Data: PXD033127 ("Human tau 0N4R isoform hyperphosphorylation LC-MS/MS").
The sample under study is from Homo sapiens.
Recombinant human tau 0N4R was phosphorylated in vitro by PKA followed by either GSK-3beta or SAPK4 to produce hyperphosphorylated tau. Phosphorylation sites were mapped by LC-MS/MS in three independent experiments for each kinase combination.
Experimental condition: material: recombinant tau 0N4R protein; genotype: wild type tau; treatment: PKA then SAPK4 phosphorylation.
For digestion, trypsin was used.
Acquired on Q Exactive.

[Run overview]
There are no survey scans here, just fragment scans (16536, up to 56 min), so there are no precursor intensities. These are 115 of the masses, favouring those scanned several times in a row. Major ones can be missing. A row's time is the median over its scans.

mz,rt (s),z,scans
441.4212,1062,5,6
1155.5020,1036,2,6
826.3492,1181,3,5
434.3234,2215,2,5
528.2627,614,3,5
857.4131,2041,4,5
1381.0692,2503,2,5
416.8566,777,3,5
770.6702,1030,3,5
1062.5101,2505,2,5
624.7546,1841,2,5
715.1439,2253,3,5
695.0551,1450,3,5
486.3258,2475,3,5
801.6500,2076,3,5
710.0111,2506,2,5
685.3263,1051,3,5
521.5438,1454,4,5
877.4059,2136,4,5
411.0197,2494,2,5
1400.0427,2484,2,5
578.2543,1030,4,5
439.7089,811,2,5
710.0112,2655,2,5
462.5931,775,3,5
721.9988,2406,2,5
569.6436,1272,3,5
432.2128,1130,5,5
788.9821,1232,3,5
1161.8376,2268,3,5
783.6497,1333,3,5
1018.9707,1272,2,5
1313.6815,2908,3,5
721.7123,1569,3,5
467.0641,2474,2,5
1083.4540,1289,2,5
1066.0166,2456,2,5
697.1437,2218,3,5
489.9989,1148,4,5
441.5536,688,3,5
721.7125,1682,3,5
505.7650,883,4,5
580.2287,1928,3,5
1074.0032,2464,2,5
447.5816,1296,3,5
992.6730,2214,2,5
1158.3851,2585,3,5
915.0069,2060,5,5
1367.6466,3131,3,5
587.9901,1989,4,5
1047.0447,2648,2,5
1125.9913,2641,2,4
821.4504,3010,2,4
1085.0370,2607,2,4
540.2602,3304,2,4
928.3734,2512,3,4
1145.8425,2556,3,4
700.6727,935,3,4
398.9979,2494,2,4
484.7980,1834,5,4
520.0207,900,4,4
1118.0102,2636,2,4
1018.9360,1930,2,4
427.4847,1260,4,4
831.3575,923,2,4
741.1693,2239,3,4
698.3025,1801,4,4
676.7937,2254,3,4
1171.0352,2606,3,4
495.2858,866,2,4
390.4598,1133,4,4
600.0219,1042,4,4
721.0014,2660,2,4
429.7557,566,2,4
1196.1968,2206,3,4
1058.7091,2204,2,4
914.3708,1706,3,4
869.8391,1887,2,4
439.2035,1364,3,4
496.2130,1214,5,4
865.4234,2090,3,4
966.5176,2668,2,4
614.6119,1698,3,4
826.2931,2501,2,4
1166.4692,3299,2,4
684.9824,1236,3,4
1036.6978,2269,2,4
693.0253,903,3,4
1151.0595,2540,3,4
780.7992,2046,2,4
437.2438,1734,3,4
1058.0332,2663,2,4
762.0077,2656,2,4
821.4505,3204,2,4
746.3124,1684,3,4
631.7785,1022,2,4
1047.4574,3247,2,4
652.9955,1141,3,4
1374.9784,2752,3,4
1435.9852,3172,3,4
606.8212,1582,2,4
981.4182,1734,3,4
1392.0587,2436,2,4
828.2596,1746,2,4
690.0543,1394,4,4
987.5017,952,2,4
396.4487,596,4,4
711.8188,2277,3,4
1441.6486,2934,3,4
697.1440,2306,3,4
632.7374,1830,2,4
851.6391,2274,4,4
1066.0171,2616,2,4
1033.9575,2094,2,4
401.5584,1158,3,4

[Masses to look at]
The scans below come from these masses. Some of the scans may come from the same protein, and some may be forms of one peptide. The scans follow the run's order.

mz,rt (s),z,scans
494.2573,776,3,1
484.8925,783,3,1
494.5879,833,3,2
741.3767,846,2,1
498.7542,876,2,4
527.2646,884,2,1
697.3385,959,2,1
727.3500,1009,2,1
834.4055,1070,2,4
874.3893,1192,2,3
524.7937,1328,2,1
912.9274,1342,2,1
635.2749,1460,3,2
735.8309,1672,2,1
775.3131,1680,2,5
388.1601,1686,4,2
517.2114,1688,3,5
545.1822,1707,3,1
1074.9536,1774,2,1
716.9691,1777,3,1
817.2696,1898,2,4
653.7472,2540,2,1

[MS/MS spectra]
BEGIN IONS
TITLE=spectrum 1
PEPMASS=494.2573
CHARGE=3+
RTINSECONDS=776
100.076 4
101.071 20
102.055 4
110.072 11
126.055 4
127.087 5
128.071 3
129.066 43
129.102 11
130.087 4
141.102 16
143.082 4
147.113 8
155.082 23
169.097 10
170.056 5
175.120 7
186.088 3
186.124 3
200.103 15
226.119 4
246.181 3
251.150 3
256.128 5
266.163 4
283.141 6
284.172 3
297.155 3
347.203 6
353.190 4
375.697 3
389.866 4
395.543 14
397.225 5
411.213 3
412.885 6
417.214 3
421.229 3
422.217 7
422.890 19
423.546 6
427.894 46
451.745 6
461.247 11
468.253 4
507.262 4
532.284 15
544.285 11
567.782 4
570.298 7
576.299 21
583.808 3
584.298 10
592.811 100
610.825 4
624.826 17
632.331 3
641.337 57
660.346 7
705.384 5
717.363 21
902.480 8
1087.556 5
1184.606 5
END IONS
Proposed peptide: GAAPPGQK(cam)GQANATR
Reliability: 90%
Source protein: Microtubule-associated protein tau (MAPT, P10636)
Fragment matches: y1 at 175.120, y3 at 347.203, y4 at 461.247, y5 at 532.284, y6 at 660.346, y7 at 717.363, y8 at 902.480, y8^2+ at 451.745, y10 at 1087.556, y10^2+ at 544.285, y11 at 1184.606, y11^2+ at 592.811, y12^2+ at 641.337, y12^3+ at 427.894, b2 at 129.066, b3 at 200.103, b4 at 297.155, b9^2+ at 411.213, b12^2+ at 567.782, y9-NH3^2+ at 507.262, y11-H2O^2+ at 583.808, y11-NH3^2+ at 584.298, y12-H2O^2+ at 632.331, a2 at 101.071, int. PG-CO at 127.087, int. AP-CO at 141.102, int. AA at 143.082, int. PG at 155.082, int. AP at 169.097, int. GQ at 186.088, int. PGQ at 283.141, int. PGQK(cam) at 468.253

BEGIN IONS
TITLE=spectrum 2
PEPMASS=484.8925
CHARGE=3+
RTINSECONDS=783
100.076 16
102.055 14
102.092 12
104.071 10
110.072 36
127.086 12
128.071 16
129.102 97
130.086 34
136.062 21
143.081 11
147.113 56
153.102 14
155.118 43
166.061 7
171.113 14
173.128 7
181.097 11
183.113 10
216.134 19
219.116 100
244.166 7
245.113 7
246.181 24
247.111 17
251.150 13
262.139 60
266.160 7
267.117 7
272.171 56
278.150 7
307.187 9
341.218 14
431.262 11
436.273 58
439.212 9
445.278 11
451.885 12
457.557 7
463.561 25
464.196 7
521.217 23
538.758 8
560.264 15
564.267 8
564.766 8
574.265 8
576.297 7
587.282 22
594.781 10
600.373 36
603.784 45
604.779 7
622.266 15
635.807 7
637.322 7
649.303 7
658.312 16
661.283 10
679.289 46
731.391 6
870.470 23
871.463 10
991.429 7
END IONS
Proposed peptide: M(ox)VSKS(-h2o)KDGTGSDDK
Reliability: 45%
Other possibilities: M(ox)VSKSKD(-h2o)GTGSDDK 40%; something else 15%
The peaks do not settle the modification site.
Source protein: Microtubule-associated protein tau (MAPT, P10636)
Fragment matches (top candidate): y1 at 147.113, y2 at 262.139, y4 at 464.196, y5 at 521.217, y6 at 622.266, y7 at 679.289, y10 at 991.429, y11^2+ at 560.264, y12^2+ at 603.784, b2 at 247.111, b11^2+ at 538.758, y1-H2O at 129.102, y1-NH3 at 130.086, y2-NH3 at 245.113, y7-H2O at 661.283, y12-H2O^2+ at 594.781, b2-CH4SO at 183.113, a2 at 219.116, precursor-CH4SO^3+ at 463.561

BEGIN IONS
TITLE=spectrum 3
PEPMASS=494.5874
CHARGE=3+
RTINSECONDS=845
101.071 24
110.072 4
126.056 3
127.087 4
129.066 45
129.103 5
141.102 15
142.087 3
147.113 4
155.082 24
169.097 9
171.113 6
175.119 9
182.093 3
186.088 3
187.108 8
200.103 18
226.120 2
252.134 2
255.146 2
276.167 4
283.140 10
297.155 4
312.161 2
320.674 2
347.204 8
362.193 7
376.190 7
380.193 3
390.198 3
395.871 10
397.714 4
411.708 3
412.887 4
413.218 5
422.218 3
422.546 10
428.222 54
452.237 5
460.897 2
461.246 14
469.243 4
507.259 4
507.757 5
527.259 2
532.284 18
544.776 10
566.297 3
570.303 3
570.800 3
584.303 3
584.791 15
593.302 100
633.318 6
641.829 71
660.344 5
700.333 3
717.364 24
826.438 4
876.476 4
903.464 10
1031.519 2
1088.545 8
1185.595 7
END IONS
Relative to scan 1, the neutral mass is about 0.99 Da heavier. The peaks in common include scan 1's b3, b4, y1, y3, y4, y5, y6 and y7. Shifted by that mass, divided by the ion's charge: that scan's b9^2+ to 411.708, y8 to 903.464, y8^2+ to 452.237, y10 to 1088.545, y10^2+ to 544.776.
Proposed peptide: GAAPPGQK(cm)GQANATR
Reliability: 75%
Other possibilities: something else 25%
Source protein: Microtubule-associated protein tau (MAPT, P10636), if the peptide is right
Fragment matches: y1 at 175.119, y2 at 276.167, y3 at 347.204, y4 at 461.246, y5 at 532.284, y6 at 660.344, y7 at 717.364, y8 at 903.464, y8^2+ at 452.237, y9 at 1031.519, y10 at 1088.545, y10^2+ at 544.776, y11 at 1185.595, y11^2+ at 593.302, y12^2+ at 641.829, y12^3+ at 428.222, b2 at 129.066, b3 at 200.103, b4 at 297.155, b9^2+ at 411.708, y7-NH3 at 700.333, y9-H2O^2+ at 507.259, y9-NH3^2+ at 507.757, y11-H2O^2+ at 584.303, y11-NH3^2+ at 584.791, y12-NH3^2+ at 633.318, b3-H2O at 182.093, a2 at 101.071, int. PG-CO at 127.087, int. AP-CO at 141.102, int. PG at 155.082, int. AP at 169.097, int. GQ at 186.088, int. PPG at 252.134, int. PGQ at 283.140, int. PPGQ at 380.193, int. PGQK(cm) at 469.243, int. PPGQK(cm) at 566.297

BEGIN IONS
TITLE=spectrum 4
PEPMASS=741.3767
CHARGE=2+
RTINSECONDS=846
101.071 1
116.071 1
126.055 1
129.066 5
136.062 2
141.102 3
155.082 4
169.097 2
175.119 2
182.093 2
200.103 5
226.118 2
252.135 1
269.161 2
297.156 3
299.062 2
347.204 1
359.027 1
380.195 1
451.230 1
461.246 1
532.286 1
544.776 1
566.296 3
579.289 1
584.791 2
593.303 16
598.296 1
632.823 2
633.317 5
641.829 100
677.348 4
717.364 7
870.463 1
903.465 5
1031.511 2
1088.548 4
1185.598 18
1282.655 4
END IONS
Relative to scan 1, the neutral mass is about 0.99 Da heavier. Recurring here: that scan's b2, b3, b4, y1, y3, y4, y5 and y7. Moved by the same mass, divided by the ion's charge: scan 1's y8 to 903.465, y10 to 1088.548, y10^2+ to 544.776, y11 to 1185.598, y11^2+ to 593.303.
Proposed peptide: GAAPPGQK(cm)GQANATR
Reliability: 75%
Other possibilities: something else 25%
Source protein: Microtubule-associated protein tau (MAPT, P10636), if the peptide is right
Fragment matches: y1 at 175.119, y3 at 347.204, y4 at 461.246, y5 at 532.286, y7 at 717.364, y8 at 903.465, y10 at 1088.548, y10^2+ at 544.776, y11 at 1185.598, y11^2+ at 593.303, y12 at 1282.655, y12^2+ at 641.829, y13^2+ at 677.348, b2 at 129.066, b3 at 200.103, b4 at 297.156, b6 at 451.230, b7 at 579.289, y11-NH3^2+ at 584.791, y12-H2O^2+ at 632.823, y12-NH3^2+ at 633.317, b3-H2O at 182.093, a2 at 101.071, a4 at 269.161, int. AP-CO at 141.102, int. PG at 155.082, int. AP at 169.097, int. PPG at 252.135, int. PPGQ at 380.195, int. PPGQK(cm) at 566.296

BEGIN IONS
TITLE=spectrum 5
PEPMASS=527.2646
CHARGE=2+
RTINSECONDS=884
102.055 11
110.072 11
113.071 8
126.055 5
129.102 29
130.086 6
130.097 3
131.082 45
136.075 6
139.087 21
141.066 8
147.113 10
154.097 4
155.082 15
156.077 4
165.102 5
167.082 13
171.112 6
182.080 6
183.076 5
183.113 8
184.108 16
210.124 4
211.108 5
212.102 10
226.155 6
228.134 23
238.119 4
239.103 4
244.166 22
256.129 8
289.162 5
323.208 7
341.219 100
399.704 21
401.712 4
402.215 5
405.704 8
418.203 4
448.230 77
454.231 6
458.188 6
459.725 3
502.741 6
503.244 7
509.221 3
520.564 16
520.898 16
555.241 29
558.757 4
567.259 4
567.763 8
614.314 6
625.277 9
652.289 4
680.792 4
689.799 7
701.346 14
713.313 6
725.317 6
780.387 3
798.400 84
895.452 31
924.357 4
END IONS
Proposed peptide: (cam)-TPPSSGEPPK
Reliability: 80%
Other possibilities: something else 20%
Source protein: Microtubule-associated protein tau (MAPT, P10636), if the peptide is right
Fragment matches: y1 at 147.113, y2 at 244.166, y3 at 341.219, y6 at 614.314, y7 at 701.346, y8 at 798.400, y8^2+ at 399.704, y9 at 895.452, y9^2+ at 448.230, b2 at 256.129, b7 at 713.313, y1-H2O at 129.102, y1-NH3 at 130.086, y2-H2O at 226.155, y3-H2O at 323.208, y8-H2O at 780.387, b2-H2O at 238.119, a1 at 131.082, a2 at 228.134, int. PSSGE at 458.188, int. PPSSGE at 555.241, immonium E at 102.055

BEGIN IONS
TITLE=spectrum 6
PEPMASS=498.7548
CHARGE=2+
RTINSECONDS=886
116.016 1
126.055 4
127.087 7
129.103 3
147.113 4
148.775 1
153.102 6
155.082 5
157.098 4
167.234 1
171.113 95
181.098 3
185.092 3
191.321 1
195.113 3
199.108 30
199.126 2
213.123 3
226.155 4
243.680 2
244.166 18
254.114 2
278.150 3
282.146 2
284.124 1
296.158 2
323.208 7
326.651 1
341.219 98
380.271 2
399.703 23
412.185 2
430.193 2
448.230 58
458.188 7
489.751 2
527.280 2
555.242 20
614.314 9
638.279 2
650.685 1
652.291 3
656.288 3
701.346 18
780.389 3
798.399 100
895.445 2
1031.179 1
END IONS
Proposed peptide: TPPSSGEPPK
Reliability: 99%
Source protein: Microtubule-associated protein tau (MAPT, P10636)
Fragment matches: y1 at 147.113, y2 at 244.166, y3 at 341.219, y5 at 527.280, y6 at 614.314, y7 at 701.346, y8 at 798.399, y8^2+ at 399.703, y9 at 895.445, y9^2+ at 448.230, b2 at 199.108, b3 at 296.158, b7 at 656.288, y1-H2O at 129.103, y2-H2O at 226.155, y3-H2O at 323.208, y8-H2O at 780.389, b2-H2O at 181.098, b3-H2O at 278.150, b7-H2O at 638.279, a2 at 171.113, precursor-H2O^2+ at 489.751, int. PS-CO at 157.098, int. PS at 185.092, int. PP at 195.113, int. PPS at 282.146, int. GEP at 284.124, int. PSSGE at 458.188, int. PPSSGE at 555.242

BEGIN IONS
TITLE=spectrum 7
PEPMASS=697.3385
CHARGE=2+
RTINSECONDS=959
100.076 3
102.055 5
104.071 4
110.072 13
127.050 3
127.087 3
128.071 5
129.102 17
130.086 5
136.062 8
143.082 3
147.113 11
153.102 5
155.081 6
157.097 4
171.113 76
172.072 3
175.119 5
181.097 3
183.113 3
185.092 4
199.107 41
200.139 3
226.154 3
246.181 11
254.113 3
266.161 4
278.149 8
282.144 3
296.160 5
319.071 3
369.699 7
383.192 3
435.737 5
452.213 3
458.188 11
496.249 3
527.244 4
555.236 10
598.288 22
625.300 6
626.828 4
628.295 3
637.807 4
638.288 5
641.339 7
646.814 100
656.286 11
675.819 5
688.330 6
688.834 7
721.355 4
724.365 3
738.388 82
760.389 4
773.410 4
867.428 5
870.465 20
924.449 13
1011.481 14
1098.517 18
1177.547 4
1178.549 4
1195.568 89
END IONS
Proposed peptide: TPPSSGEPPKS(-h2o)GDR
Reliability: 45%
Other possibilities: TPPSSGEPPKSGD(-h2o)R 40%; something else 15%
The peaks do not settle the modification site.
Source protein: Microtubule-associated protein tau (MAPT, P10636)
Fragment matches (top candidate): y1 at 175.119, y6 at 641.339, y7 at 738.388, y7^2+ at 369.699, y8 at 867.428, y9 at 924.449, y10 at 1011.481, y11 at 1098.517, y12 at 1195.568, y12^2+ at 598.288, y13^2+ at 646.814, b2 at 199.107, b3 at 296.160, b4 at 383.192, b6 at 527.244, b7 at 656.286, y7-NH3 at 721.355, y12-H2O at 1177.547, y12-NH3 at 1178.549, y13-H2O^2+ at 637.807, b2-H2O at 181.097, b3-H2O at 278.149, b5-H2O at 452.213, a2 at 171.113, a7 at 628.295, precursor-H2O^2+ at 688.330, int. S(-h2o)G at 127.050, int. PS-CO at 157.097, int. PS at 185.092, int. PK at 226.154, int. PPS at 282.144, int. PSSGE at 458.188, int. PPSSGE at 555.236, immonium E at 102.055, precursor-H2O^2+ isotope at 688.834

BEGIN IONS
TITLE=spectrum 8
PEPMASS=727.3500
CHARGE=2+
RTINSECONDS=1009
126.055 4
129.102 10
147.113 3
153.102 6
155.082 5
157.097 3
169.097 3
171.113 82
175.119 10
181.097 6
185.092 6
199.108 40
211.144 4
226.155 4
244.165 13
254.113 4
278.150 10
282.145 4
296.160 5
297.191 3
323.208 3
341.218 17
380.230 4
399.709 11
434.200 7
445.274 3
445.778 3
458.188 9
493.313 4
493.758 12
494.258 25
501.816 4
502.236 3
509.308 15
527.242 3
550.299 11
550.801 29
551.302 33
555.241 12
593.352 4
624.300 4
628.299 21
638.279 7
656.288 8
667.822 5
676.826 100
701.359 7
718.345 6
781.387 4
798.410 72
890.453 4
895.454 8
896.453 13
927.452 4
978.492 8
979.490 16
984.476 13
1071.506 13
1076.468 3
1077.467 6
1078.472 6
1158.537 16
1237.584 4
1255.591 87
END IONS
Compared with scan 6, this peptide measures about 457.19 Da heavier. The peaks in common include scan 6's b2, b3 and b7. Moved by the same mass: that scan's y2 to 701.359 (y6 here), y3 to 798.410 (y7 here), y5 to 984.476 (y9 here), y6 to 1071.506 (y10 here), y7 to 1158.537 (y11 here).
Proposed peptide: TPPSSGEPPK(ac)SGDR
Reliability: 90%
Source protein: Microtubule-associated protein tau (MAPT, P10636)
Fragment matches: y1 at 175.119, y4 at 434.200, y6 at 701.359, y7 at 798.410, y7^2+ at 399.709, y8 at 927.452, y9 at 984.476, y10 at 1071.506, y11 at 1158.537, y12 at 1255.591, y12^2+ at 628.299, y13^2+ at 676.826, b2 at 199.108, b3 at 296.160, b6 at 527.242, b7 at 656.288, y7-NH3 at 781.387, y12-H2O at 1237.584, y13-H2O^2+ at 667.822, b2-H2O at 181.097, b3-H2O at 278.150, b7-H2O at 638.279, b10-NH3^2+ at 502.236, a2 at 171.113, precursor-H2O^2+ at 718.345, int. PS-CO at 157.097, int. PS at 185.092, int. PPS at 282.145, int. PSSGE at 458.188, int. EPPK(ac) at 494.258, int. PPSSGE at 555.241, int. PPK(ac)SGD at 624.300

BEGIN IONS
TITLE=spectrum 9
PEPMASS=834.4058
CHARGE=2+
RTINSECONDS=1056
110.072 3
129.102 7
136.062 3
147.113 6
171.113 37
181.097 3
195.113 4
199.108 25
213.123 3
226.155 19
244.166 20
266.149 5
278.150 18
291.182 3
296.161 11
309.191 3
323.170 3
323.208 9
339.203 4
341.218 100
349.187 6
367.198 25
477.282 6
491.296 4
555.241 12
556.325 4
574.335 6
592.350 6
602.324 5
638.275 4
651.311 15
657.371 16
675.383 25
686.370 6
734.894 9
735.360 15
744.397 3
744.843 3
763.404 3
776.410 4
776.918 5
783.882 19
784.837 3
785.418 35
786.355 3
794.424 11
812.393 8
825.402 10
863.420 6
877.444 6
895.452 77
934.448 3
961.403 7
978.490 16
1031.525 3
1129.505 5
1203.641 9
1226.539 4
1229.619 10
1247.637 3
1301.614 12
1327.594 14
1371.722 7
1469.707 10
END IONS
Relative to scan 6, this peptide measures about 671.30 Da heavier. The peaks in common include that scan's b2, b3, y1, y2, y3 and y9. Shifted by that mass, divided by the ion's charge: scan 6's b7 to 1327.594 (b13 here), y8 to 1469.707 (y14 here), y8^2+ to 735.360 (y14^2+ here), y9^2+ to 783.882 (y15^2+ here).
Proposed peptide: TPPAPKT(ph)PPSSGEPPK
Reliability: 99%
Source protein: Microtubule-associated protein tau (MAPT, P10636)
Fragment matches: y1 at 147.113, y2 at 244.166, y3 at 341.218, y9 at 895.452, y12 at 1301.614, y12^2+ at 651.311, y14 at 1469.707, y14^2+ at 735.360, y15^2+ at 783.882, b2 at 199.108, b3 at 296.161, b4 at 367.198, b6 at 592.350, b13 at 1327.594, y1-H2O at 129.102, y2-H2O at 226.155, y3-H2O at 323.208, y9-H2O at 877.444, y10-H3PO4 at 978.490, y12-H3PO4 at 1203.641, y12-H3PO4^2+ at 602.324, y14-H3PO4 at 1371.722, y14-H3PO4^2+ at 686.370, y15-H3PO4^2+ at 734.894, b2-H2O at 181.097, b3-H2O at 278.150, b4-H2O at 349.187, b6-H2O at 574.335, b7-H3PO4 at 675.383, b13-H3PO4 at 1229.619, a2 at 171.113, a4 at 339.203, precursor-H3PO4^2+ at 785.418, precursor-H2O^2+ at 825.402, int. PP at 195.113, int. PPA at 266.149, int. PPAPK at 491.296, int. PPSSGE at 555.241

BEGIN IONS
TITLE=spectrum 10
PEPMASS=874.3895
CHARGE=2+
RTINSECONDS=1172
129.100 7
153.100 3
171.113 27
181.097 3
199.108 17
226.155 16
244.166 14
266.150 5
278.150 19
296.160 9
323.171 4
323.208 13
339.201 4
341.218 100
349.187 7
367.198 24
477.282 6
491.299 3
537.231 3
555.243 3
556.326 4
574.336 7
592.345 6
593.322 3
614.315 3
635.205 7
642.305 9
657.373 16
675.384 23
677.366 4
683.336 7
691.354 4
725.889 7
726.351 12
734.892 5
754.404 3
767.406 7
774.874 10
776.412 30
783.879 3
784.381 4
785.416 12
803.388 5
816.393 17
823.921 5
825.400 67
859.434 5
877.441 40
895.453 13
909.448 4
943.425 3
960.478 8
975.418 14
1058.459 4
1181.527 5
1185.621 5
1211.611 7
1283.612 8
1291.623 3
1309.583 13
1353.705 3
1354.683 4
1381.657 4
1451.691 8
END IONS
Relative to scan 9, the neutral mass is about 79.97 Da heavier. Recurring here: scan 9's b2, b3, b4, b6, y2 and y3. Moved by the same mass: scan 9's y9 to 975.418.
Proposed peptide: TPPAPKT(ph)PPS(ph)SGEPPK
Reliability: 90%
Other possibilities: TPPAPKT(ph)PPSS(ph)GEPPK 5%
The peaks do not settle the modification site.
Source protein: Microtubule-associated protein tau (MAPT, P10636)
Fragment matches (top candidate): y2 at 244.166, y3 at 341.218, y6 at 614.315, y9 at 975.418, b2 at 199.108, b3 at 296.160, b4 at 367.198, b6 at 592.345, y2-H2O at 226.155, y3-H2O at 323.208, y7-H3PO4 at 683.336, y9-H3PO4 at 877.441, y10-H3PO4 at 1058.459, y12-H3PO4 at 1283.612, y12-H3PO4^2+ at 642.305, y14-H3PO4 at 1451.691, y14-H3PO4^2+ at 726.351, y15-H3PO4^2+ at 774.874, b2-H2O at 181.097, b3-H2O at 278.150, b4-H2O at 349.187, b6-H2O at 574.336, b7-H3PO4 at 675.384, b13-H3PO4 at 1309.583, a2 at 171.113, a4 at 339.201, precursor-H3PO4^2+ at 825.400, int. PPA at 266.150, int. PPAPK at 491.299, int. PPS(ph)SGE at 635.205

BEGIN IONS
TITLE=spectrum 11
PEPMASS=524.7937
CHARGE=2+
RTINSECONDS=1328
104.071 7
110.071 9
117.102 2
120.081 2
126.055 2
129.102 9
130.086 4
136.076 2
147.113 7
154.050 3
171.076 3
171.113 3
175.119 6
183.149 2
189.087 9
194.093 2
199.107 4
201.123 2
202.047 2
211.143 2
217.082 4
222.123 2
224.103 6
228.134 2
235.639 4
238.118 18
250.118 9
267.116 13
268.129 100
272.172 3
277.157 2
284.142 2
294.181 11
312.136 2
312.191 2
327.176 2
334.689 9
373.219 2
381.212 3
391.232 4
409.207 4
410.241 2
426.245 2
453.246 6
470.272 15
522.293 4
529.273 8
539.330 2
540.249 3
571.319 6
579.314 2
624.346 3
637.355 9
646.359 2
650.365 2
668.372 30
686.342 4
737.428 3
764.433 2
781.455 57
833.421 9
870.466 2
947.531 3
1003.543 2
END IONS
Proposed peptide: TPS(-h2o)LPTPPTR
Reliability: 90%
Source protein: Microtubule-associated protein tau (MAPT, P10636)
Fragment matches: y1 at 175.119, y3 at 373.219, y4 at 470.272, y5 at 571.319, y6 at 668.372, y6^2+ at 334.689, y7 at 781.455, y7^2+ at 391.232, y9 at 947.531, b2 at 199.107, b3 at 268.129, b4 at 381.212, b6 at 579.314, y4-NH3 at 453.246, y5-H2O^2+ at 277.157, y6-H2O at 650.365, y7-NH3 at 764.433, b3-H2O at 250.118, a2 at 171.113, int. LP-CO at 183.149, int. LP at 211.143, int. LPT-H2O at 294.181, int. LPT at 312.191

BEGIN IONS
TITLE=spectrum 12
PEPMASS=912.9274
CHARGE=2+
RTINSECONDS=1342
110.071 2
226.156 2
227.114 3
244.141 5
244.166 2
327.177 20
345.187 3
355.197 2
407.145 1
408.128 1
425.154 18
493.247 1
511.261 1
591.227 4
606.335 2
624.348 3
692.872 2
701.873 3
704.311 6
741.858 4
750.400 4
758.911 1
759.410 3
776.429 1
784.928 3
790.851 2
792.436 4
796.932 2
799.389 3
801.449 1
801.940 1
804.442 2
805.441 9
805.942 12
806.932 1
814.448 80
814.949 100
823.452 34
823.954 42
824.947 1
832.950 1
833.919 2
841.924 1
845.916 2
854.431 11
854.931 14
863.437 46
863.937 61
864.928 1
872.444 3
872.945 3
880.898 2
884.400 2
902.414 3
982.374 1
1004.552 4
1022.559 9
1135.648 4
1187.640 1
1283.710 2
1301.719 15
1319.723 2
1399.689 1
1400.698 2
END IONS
Proposed peptide: SRT(ph)PS(ph)LPTPPTREPK as its M+1 isotope
Reliability: 85%
Other possibilities: something else 15%
Source protein: Microtubule-associated protein tau (MAPT, P10636)
Fragment matches: y2 at 244.166, y9 at 1022.559, y10 at 1135.648, y12 at 1399.689, b2 at 244.141, b3 at 425.154, b13^2+ at 790.851, y2-H2O at 226.156, y3-H2O at 355.197, y9-H2O at 1004.552, y12-H3PO4 at 1301.719, b2-NH3 at 227.114, b3-H3PO4 at 327.177, b3-H2O at 407.145, b3-NH3 at 408.128, b5-H3PO4 at 591.227, b6-H3PO4 at 704.311, b8-H3PO4 at 902.414, b8-H2O at 982.374, b13-H3PO4^2+ at 741.858, precursor-H3PO4^2+ at 863.437, precursor-H3PO4^2+ isotope at 863.937, y12 isotope at 1400.698

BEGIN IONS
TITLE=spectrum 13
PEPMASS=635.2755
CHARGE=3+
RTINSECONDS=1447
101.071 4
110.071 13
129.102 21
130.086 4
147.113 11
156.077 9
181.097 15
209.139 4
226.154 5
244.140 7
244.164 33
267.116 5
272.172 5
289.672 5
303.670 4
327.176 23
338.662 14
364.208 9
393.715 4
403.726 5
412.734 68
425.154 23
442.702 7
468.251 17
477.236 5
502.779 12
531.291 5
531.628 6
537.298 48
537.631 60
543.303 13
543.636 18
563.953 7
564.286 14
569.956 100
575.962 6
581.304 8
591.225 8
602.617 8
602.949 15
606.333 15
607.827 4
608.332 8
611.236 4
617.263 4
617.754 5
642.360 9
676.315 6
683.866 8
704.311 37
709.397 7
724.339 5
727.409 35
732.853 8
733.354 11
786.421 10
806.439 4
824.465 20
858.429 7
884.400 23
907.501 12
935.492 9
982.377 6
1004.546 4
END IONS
Proposed peptide: SRT(ph)PS(ph)LPT(ph)PPTREPK
Reliability: 95%
Source protein: Microtubule-associated protein tau (MAPT, P10636)
Fragment matches: y1 at 147.113, y2 at 244.164, y6 at 727.409, y6^2+ at 364.208, y7 at 824.465, y7^2+ at 412.734, b2 at 244.140, b3 at 425.154, y1-H2O at 129.102, y1-NH3 at 130.086, y2-H2O at 226.154, y6-H2O at 709.397, y7-H2O^2+ at 403.726, y8-H3PO4 at 907.501, y9-H3PO4 at 1004.546, y9-H3PO4^2+ at 502.779, b3-H3PO4 at 327.176, b5-H3PO4 at 591.225, b6-H3PO4 at 704.311, b8-H3PO4 at 982.377, precursor-H3PO4^3+ at 602.617, int. PPTRE at 581.304, precursor-H3PO4^3+ isotope at 602.949

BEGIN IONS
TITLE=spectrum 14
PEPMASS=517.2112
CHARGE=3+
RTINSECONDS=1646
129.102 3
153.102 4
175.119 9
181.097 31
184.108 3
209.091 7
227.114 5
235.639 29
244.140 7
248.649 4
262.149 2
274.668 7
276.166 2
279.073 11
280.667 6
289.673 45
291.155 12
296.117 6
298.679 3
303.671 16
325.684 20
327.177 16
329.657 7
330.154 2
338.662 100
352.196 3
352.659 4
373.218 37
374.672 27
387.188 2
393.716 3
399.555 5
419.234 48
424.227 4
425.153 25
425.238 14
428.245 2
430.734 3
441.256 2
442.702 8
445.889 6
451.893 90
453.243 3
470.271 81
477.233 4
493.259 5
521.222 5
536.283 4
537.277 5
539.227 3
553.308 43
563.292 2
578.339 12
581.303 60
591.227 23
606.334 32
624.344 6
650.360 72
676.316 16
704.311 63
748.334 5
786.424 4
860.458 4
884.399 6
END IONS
Relative to scan 13, this peptide measures about 354.19 Da lighter. Shared peaks include that scan's b2 and b3. Shifted by that mass, divided by the ion's charge: scan 13's y6 to 373.218 (y3 here), y7 to 470.271 (y4 here), y7^2+ to 235.639 (y4^2+ here).
Proposed peptide: SRT(ph)PS(ph)LPT(ph)PPTR
Reliability: 98%
Source protein: Microtubule-associated protein tau (MAPT, P10636)
Fragment matches: y1 at 175.119, y2 at 276.166, y3 at 373.218, y4 at 470.271, y4^2+ at 235.639, y6 at 748.334, y6^2+ at 374.672, b2 at 244.140, b3 at 425.153, y4-NH3 at 453.243, y5-H3PO4 at 553.308, y6-H3PO4 at 650.360, y6-H3PO4^2+ at 325.684, b2-NH3 at 227.114, b3-H3PO4 at 327.177, b4-H3PO4 at 424.227, b5-H3PO4 at 591.227, b5-H3PO4^2+ at 296.117, b6-H3PO4 at 704.311, b6-H3PO4^2+ at 352.659, int. T(ph)P at 279.073

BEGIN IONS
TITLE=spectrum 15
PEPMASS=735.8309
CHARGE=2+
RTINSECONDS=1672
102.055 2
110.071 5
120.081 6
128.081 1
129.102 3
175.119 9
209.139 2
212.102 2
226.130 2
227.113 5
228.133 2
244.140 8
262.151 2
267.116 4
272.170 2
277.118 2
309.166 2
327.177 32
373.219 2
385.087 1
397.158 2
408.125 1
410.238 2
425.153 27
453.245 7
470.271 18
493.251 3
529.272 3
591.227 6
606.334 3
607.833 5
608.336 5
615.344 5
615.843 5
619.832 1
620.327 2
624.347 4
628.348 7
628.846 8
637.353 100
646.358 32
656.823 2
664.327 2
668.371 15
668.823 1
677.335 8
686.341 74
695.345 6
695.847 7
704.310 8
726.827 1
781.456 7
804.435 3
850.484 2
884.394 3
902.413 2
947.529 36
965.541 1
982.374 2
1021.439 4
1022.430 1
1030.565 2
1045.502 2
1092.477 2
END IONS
Proposed peptide: SRT(ph)PS(ph)LPTPPTR as its M+1 isotope
Reliability: 98%
Source protein: Microtubule-associated protein tau (MAPT, P10636)
Fragment matches: y1 at 175.119, y3 at 373.219, y4 at 470.271, y6 at 668.371, y7 at 781.456, y9 at 1045.502, b2 at 244.140, b3 at 425.153, y4-NH3 at 453.245, y8-H3PO4 at 850.484, y9-H3PO4 at 947.529, b2-H2O at 226.130, b2-NH3 at 227.113, b3-H3PO4 at 327.177, b3-NH3 at 408.125, b5-H3PO4 at 591.227, b6-H3PO4 at 704.310, b8-H3PO4 at 902.413, b8-H2O at 982.374, a3 at 397.158, precursor-H3PO4^2+ at 686.341

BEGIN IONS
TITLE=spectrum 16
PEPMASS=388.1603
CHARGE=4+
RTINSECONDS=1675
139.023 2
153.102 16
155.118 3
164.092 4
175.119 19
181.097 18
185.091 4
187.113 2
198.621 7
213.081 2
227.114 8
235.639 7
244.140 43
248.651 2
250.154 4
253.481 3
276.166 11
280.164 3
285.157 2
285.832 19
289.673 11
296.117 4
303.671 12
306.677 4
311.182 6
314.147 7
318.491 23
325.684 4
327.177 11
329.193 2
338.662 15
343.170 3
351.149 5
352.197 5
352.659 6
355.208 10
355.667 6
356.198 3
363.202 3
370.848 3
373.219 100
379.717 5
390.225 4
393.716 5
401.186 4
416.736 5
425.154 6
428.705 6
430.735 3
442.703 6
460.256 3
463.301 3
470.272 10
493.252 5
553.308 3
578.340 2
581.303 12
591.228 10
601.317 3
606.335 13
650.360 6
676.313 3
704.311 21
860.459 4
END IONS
The same neutral mass as scan 14, at another charge and at about the same time. The peaks in common include scan 14's b2, b3, y1, y2, y3, y4 and y4^2+.
Proposed peptide: SRT(ph)PS(ph)LPT(ph)PPTR
Reliability: 98%
Source protein: Microtubule-associated protein tau (MAPT, P10636)
Fragment matches: y1 at 175.119, y2 at 276.166, y3 at 373.219, y3^2+ at 187.113, y4 at 470.272, y4^2+ at 235.639, b2 at 244.140, b3 at 425.154, b3^2+ at 213.081, y3-H2O at 355.208, y5-H3PO4 at 553.308, y6-H3PO4 at 650.360, y6-H3PO4^2+ at 325.684, b2-NH3 at 227.114, b3-H3PO4 at 327.177, b3-H3PO4^2+ at 164.092, b5-H3PO4 at 591.228, b5-H3PO4^2+ at 296.117, b6-H3PO4 at 704.311, b6-H3PO4^2+ at 352.659, b7-H3PO4^2+ at 401.186

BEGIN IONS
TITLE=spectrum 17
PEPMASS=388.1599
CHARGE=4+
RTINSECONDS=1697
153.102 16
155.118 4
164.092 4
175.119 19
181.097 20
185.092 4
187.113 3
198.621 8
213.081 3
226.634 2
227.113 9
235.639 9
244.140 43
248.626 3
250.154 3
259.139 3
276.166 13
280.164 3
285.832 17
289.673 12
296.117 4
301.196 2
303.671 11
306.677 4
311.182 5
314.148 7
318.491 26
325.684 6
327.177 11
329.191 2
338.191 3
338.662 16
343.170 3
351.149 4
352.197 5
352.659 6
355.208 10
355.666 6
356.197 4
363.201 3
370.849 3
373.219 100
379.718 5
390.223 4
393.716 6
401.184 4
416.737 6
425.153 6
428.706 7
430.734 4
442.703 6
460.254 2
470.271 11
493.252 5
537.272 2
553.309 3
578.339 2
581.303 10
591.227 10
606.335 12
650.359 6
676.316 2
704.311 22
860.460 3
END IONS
Same neutral mass as scan 14, in a different charge state. The peaks in common include scan 14's b2, b3, y1, y2, y3, y4 and y4^2+.
Proposed peptide: SRT(ph)PS(ph)LPT(ph)PPTR
Reliability: 98%
Source protein: Microtubule-associated protein tau (MAPT, P10636)
Fragment matches: y1 at 175.119, y2 at 276.166, y3 at 373.219, y3^2+ at 187.113, y4 at 470.271, y4^2+ at 235.639, b2 at 244.140, b3 at 425.153, b3^2+ at 213.081, y2-NH3 at 259.139, y3-H2O at 355.208, y4-H2O^2+ at 226.634, y5-H3PO4 at 553.309, y6-H3PO4 at 650.359, y6-H3PO4^2+ at 325.684, b2-NH3 at 227.113, b3-H3PO4 at 327.177, b3-H3PO4^2+ at 164.092, b5-H3PO4 at 591.227, b5-H3PO4^2+ at 296.117, b6-H3PO4 at 704.311, b6-H3PO4^2+ at 352.659, b7-H3PO4^2+ at 401.184

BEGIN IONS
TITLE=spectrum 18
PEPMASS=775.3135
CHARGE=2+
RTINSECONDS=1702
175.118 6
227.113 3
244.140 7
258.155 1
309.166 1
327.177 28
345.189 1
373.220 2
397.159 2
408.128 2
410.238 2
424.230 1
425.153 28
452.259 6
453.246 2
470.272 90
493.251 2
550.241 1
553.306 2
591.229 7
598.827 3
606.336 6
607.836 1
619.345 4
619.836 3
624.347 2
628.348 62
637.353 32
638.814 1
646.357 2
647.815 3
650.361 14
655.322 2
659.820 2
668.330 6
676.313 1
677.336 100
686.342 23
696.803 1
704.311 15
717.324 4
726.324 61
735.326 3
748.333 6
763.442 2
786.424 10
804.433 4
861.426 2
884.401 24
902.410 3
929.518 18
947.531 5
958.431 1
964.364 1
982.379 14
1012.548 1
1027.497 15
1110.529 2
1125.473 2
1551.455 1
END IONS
Same neutral mass as scan 16, at another charge and at about the same time. Recurring here: scan 16's b2, b3, y1, y3 and y4.
Proposed peptide: SRT(ph)PS(ph)LPT(ph)PPTR
Reliability: 98%
Source protein: Microtubule-associated protein tau (MAPT, P10636)
Fragment matches: y1 at 175.118, y3 at 373.220, y4 at 470.272, y6 at 748.333, y7 at 861.426, y9 at 1125.473, b2 at 244.140, b3 at 425.153, y2-H2O at 258.155, y4-H2O at 452.259, y4-NH3 at 453.246, y5-H3PO4 at 553.306, y6-H3PO4 at 650.361, y7-H3PO4 at 763.442, y9-H3PO4 at 1027.497, b2-NH3 at 227.113, b3-H3PO4 at 327.177, b3-NH3 at 408.128, b4-H3PO4 at 424.230, b5-H3PO4 at 591.229, b6-H3PO4 at 704.311, b8-H3PO4 at 982.379, a3 at 397.159, precursor-H3PO4^2+ at 726.324

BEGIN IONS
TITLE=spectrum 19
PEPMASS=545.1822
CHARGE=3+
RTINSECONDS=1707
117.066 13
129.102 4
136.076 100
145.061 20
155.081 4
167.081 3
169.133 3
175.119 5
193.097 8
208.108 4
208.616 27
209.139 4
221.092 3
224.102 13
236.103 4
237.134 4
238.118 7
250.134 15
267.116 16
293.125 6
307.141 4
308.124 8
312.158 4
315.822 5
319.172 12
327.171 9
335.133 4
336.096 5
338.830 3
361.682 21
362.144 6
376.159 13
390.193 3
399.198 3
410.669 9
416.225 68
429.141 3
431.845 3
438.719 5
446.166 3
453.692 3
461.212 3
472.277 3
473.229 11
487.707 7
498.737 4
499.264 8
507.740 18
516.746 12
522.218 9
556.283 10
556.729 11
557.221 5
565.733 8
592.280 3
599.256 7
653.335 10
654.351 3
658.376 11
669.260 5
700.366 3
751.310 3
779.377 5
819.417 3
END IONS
Proposed peptide: SGYSS(ph)PGS(ph)PGT(ph)PGSR
Reliability: 80%
Other possibilities: SGYS(ph)SPGS(ph)PGT(ph)PGSR 15%
The peaks do not settle the modification site.
Source protein: Microtubule-associated protein tau (MAPT, P10636)
Fragment matches (top candidate): y1 at 175.119, y3 at 319.172, y4 at 416.225, y4^2+ at 208.616, y7 at 751.310, y7^2+ at 376.159, b2 at 145.061, b3 at 308.124, y4-NH3 at 399.198, y5-H3PO4 at 499.264, y5-H3PO4^2+ at 250.134, y6-H3PO4 at 556.283, y7-H3PO4 at 653.335, y7-H3PO4^2+ at 327.171, y8-H3PO4^2+ at 410.669, y10-H3PO4^2+ at 487.707, a2 at 117.066, int. PG at 155.081, int. GY-CO at 193.097, int. GY at 221.092, int. PGT(ph) at 336.096, immonium Y at 136.076

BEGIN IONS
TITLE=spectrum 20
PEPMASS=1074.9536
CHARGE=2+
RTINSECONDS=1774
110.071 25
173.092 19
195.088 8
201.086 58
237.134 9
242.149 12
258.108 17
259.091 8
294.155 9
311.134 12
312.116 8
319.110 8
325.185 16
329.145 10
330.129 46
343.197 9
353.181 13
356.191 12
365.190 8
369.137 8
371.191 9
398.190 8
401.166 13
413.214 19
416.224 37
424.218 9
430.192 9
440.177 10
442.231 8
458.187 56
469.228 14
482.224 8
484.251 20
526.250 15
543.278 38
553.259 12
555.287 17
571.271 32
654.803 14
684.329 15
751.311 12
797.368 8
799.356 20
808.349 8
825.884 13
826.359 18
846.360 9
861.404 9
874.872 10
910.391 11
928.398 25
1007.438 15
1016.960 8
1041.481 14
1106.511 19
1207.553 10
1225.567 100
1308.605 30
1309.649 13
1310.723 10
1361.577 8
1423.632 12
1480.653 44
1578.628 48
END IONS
Proposed peptide: AEEAGIGDT(ph)PSLEDEAAGHVT
Reliability: 99%
Source protein: Microtubule-associated protein tau (MAPT, P10636)
Fragment matches: y3 at 356.191, y4 at 413.214, y5 at 484.251, y6 at 555.287, y7 at 684.329, y8 at 799.356, y9 at 928.398, y10 at 1041.481, y12 at 1225.567, y15 at 1578.628, y16^2+ at 846.360, y17^2+ at 874.872, y18^2+ at 910.391, b2 at 201.086, b3 at 330.129, b4 at 401.166, b5 at 458.187, b6 at 571.271, y12-H2O at 1207.553, y13-H3PO4 at 1308.605, y13-H3PO4^2+ at 654.803, y14-H3PO4 at 1423.632, y15-H3PO4 at 1480.653, y16-H3PO4^2+ at 797.368, y17-H3PO4^2+ at 825.884, y18-H3PO4^2+ at 861.404, b3-H2O at 312.116, b5-H2O at 440.177, b6-H2O at 553.259, b9-H3PO4 at 826.359, a2 at 173.092, a5 at 430.192, a6 at 543.278, int. GH at 195.088, int. HV at 237.134, int. AGI at 242.149, int. EAG at 258.108, int. EE at 259.091, int. GHV at 294.155, int. EAAG at 329.145, int. AGHV at 365.190, int. EAGI at 371.191, immonium H at 110.071

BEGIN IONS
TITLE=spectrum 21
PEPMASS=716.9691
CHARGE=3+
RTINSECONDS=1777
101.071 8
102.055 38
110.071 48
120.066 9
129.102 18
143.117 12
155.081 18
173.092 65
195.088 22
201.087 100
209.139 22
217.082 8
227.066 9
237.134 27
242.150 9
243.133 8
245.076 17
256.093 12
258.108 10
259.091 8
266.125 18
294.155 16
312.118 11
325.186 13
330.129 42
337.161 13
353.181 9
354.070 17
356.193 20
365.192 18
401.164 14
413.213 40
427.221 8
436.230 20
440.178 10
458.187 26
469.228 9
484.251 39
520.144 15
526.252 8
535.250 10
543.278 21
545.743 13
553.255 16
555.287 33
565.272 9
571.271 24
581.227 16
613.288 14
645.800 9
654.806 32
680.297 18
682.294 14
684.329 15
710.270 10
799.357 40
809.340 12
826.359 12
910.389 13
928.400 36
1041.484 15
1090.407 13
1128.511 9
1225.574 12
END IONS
Same neutral mass as scan 20, in a different charge state and at about the same time. Recurring here: that scan's y5, y6, y7, y8, y9, y10, y12 and y18^2+.
Proposed peptide: AEEAGIGDT(ph)PSLEDEAAGHVT
Reliability: 99%
Source protein: Microtubule-associated protein tau (MAPT, P10636)
Fragment matches: y1 at 120.066, y3 at 356.193, y4 at 413.213, y5 at 484.251, y6 at 555.287, y7 at 684.329, y8 at 799.357, y9 at 928.400, y10 at 1041.484, y11 at 1128.511, y12 at 1225.574, y12^2+ at 613.288, y18^2+ at 910.389, b2 at 201.087, b3 at 330.129, b4 at 401.164, b5 at 458.187, b6 at 571.271, y1-H2O at 102.055, y13-H3PO4^2+ at 654.806, b3-H2O at 312.118, b5-H2O at 440.178, b6-H2O at 553.255, b9-H3PO4 at 826.359, b11-H2O at 1090.407, a2 at 173.092, a6 at 543.278, int. GH at 195.088, int. HV-CO at 209.139, int. ED-CO at 217.082, int. ED-H2O at 227.066, int. HV at 237.134, int. AGI at 242.150, int. LE at 243.133, int. ED at 245.076, int. EAG at 258.108, int. EE at 259.091, int. AGH at 266.125, int. GHV at 294.155, int. AAGH at 337.161, int. GDT(ph) at 354.070, int. AGHV at 365.192, int. PSLE at 427.221, immonium H at 110.071

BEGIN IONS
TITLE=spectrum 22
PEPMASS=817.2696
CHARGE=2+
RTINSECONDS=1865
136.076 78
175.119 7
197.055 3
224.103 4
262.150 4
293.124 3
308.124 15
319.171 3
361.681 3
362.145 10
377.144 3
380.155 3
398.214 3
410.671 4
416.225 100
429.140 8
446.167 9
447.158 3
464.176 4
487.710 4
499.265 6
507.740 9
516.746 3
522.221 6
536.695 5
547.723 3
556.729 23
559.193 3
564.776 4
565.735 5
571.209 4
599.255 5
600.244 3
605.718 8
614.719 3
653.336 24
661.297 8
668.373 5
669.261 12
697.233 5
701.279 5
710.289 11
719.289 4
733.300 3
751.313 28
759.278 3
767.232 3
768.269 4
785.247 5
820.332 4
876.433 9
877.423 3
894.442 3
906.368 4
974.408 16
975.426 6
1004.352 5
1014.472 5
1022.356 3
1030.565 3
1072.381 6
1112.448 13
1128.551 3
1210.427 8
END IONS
Proposed peptide: SGYSS(ph)PGS(ph)PGT(ph)PGSR
Reliability: 90%
Other possibilities: SGYS(ph)SPGS(ph)PGT(ph)PGSR 10%
The peaks do not settle the modification site.
Source protein: Microtubule-associated protein tau (MAPT, P10636)
Fragment matches (top candidate): y1 at 175.119, y2 at 262.150, y3 at 319.171, y4 at 416.225, y7 at 751.313, y10 at 1072.381, y10^2+ at 536.695, b3 at 308.124, y4-H2O at 398.214, y5-H3PO4 at 499.265, y7-H3PO4 at 653.336, y7-H2O at 733.300, y8-H3PO4 at 820.332, y8-H3PO4^2+ at 410.671, y10-H3PO4 at 974.408, y10-H3PO4^2+ at 487.710, y11-H3PO4^2+ at 571.209, y12-H3PO4^2+ at 614.719, b4-H2O at 377.144, b5-H3PO4 at 464.176, b8-H3PO4 at 785.247, immonium Y at 136.076

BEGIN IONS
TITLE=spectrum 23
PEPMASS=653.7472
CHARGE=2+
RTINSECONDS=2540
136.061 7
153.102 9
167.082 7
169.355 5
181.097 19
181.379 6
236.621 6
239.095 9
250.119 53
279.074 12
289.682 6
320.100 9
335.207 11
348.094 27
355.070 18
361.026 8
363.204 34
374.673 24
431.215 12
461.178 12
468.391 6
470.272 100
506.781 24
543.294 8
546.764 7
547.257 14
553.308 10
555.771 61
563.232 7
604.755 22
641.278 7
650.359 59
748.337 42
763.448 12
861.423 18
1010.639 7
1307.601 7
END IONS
Relative to scan 14, this peptide measures about 243.13 Da lighter. Recurring here: scan 14's y4, y6 and y6^2+.
Proposed peptide: T(ph)PS(ph)LPT(ph)PPTR
Reliability: 98%
Source protein: Microtubule-associated protein tau (MAPT, P10636)
Fragment matches: y4 at 470.272, y6 at 748.337, y6^2+ at 374.673, y7 at 861.423, y7^2+ at 431.215, b2 at 279.074, y5-H3PO4 at 553.308, y6-H3PO4 at 650.359, y7-H3PO4 at 763.448, b2-H3PO4 at 181.097, b3-H3PO4 at 348.094, b4-H3PO4 at 461.178, precursor-H3PO4^2+ at 604.755

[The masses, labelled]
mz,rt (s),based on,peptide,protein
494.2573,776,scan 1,GAAPPGQK(cam)GQANATR,MAPT
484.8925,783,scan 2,M(ox)VSKS(-h2o)KDGTGSDDK (site uncertain),MAPT
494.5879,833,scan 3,GAAPPGQK(cm)GQANATR (uncertain),"MAPT, if the peptide is right"
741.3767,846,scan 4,GAAPPGQK(cm)GQANATR (uncertain),"MAPT, if the peptide is right"
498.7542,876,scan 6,TPPSSGEPPK,MAPT
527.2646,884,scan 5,(cam)-TPPSSGEPPK (uncertain),"MAPT, if the peptide is right"
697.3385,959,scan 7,TPPSSGEPPKS(-h2o)GDR (site uncertain),MAPT
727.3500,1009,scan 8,TPPSSGEPPK(ac)SGDR,MAPT
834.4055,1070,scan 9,TPPAPKT(ph)PPSSGEPPK,MAPT
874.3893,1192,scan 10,TPPAPKT(ph)PPS(ph)SGEPPK (site uncertain),MAPT
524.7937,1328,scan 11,TPS(-h2o)LPTPPTR,MAPT
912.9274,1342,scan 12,SRT(ph)PS(ph)LPTPPTREPK as its M+1 isotope,MAPT
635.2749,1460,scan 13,SRT(ph)PS(ph)LPT(ph)PPTREPK,MAPT
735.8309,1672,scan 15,SRT(ph)PS(ph)LPTPPTR as its M+1 isotope,MAPT
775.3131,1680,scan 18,SRT(ph)PS(ph)LPT(ph)PPTR,MAPT
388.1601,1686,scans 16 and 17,SRT(ph)PS(ph)LPT(ph)PPTR,MAPT
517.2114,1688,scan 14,SRT(ph)PS(ph)LPT(ph)PPTR,MAPT
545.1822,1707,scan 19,SGYSS(ph)PGS(ph)PGT(ph)PGSR (site uncertain),MAPT
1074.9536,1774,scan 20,AEEAGIGDT(ph)PSLEDEAAGHVT,MAPT
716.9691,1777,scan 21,AEEAGIGDT(ph)PSLEDEAAGHVT,MAPT
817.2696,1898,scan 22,SGYSS(ph)PGS(ph)PGT(ph)PGSR (site uncertain),MAPT
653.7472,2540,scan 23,T(ph)PS(ph)LPT(ph)PPTR,MAPT

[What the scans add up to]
- Scans 1, 2, 6, 7, 8, 9, 10, 11, 12, 13, 14, 15, 16, 17, 18, 19, 20, 21, 22 and 23: 10 peptides of Microtubule-associated protein tau (MAPT, P10636). These scans cover residues 103-123, 378-391, 473-487 and 492-541 of its 758 residues. Scans 3, 4 and 5 may belong here too.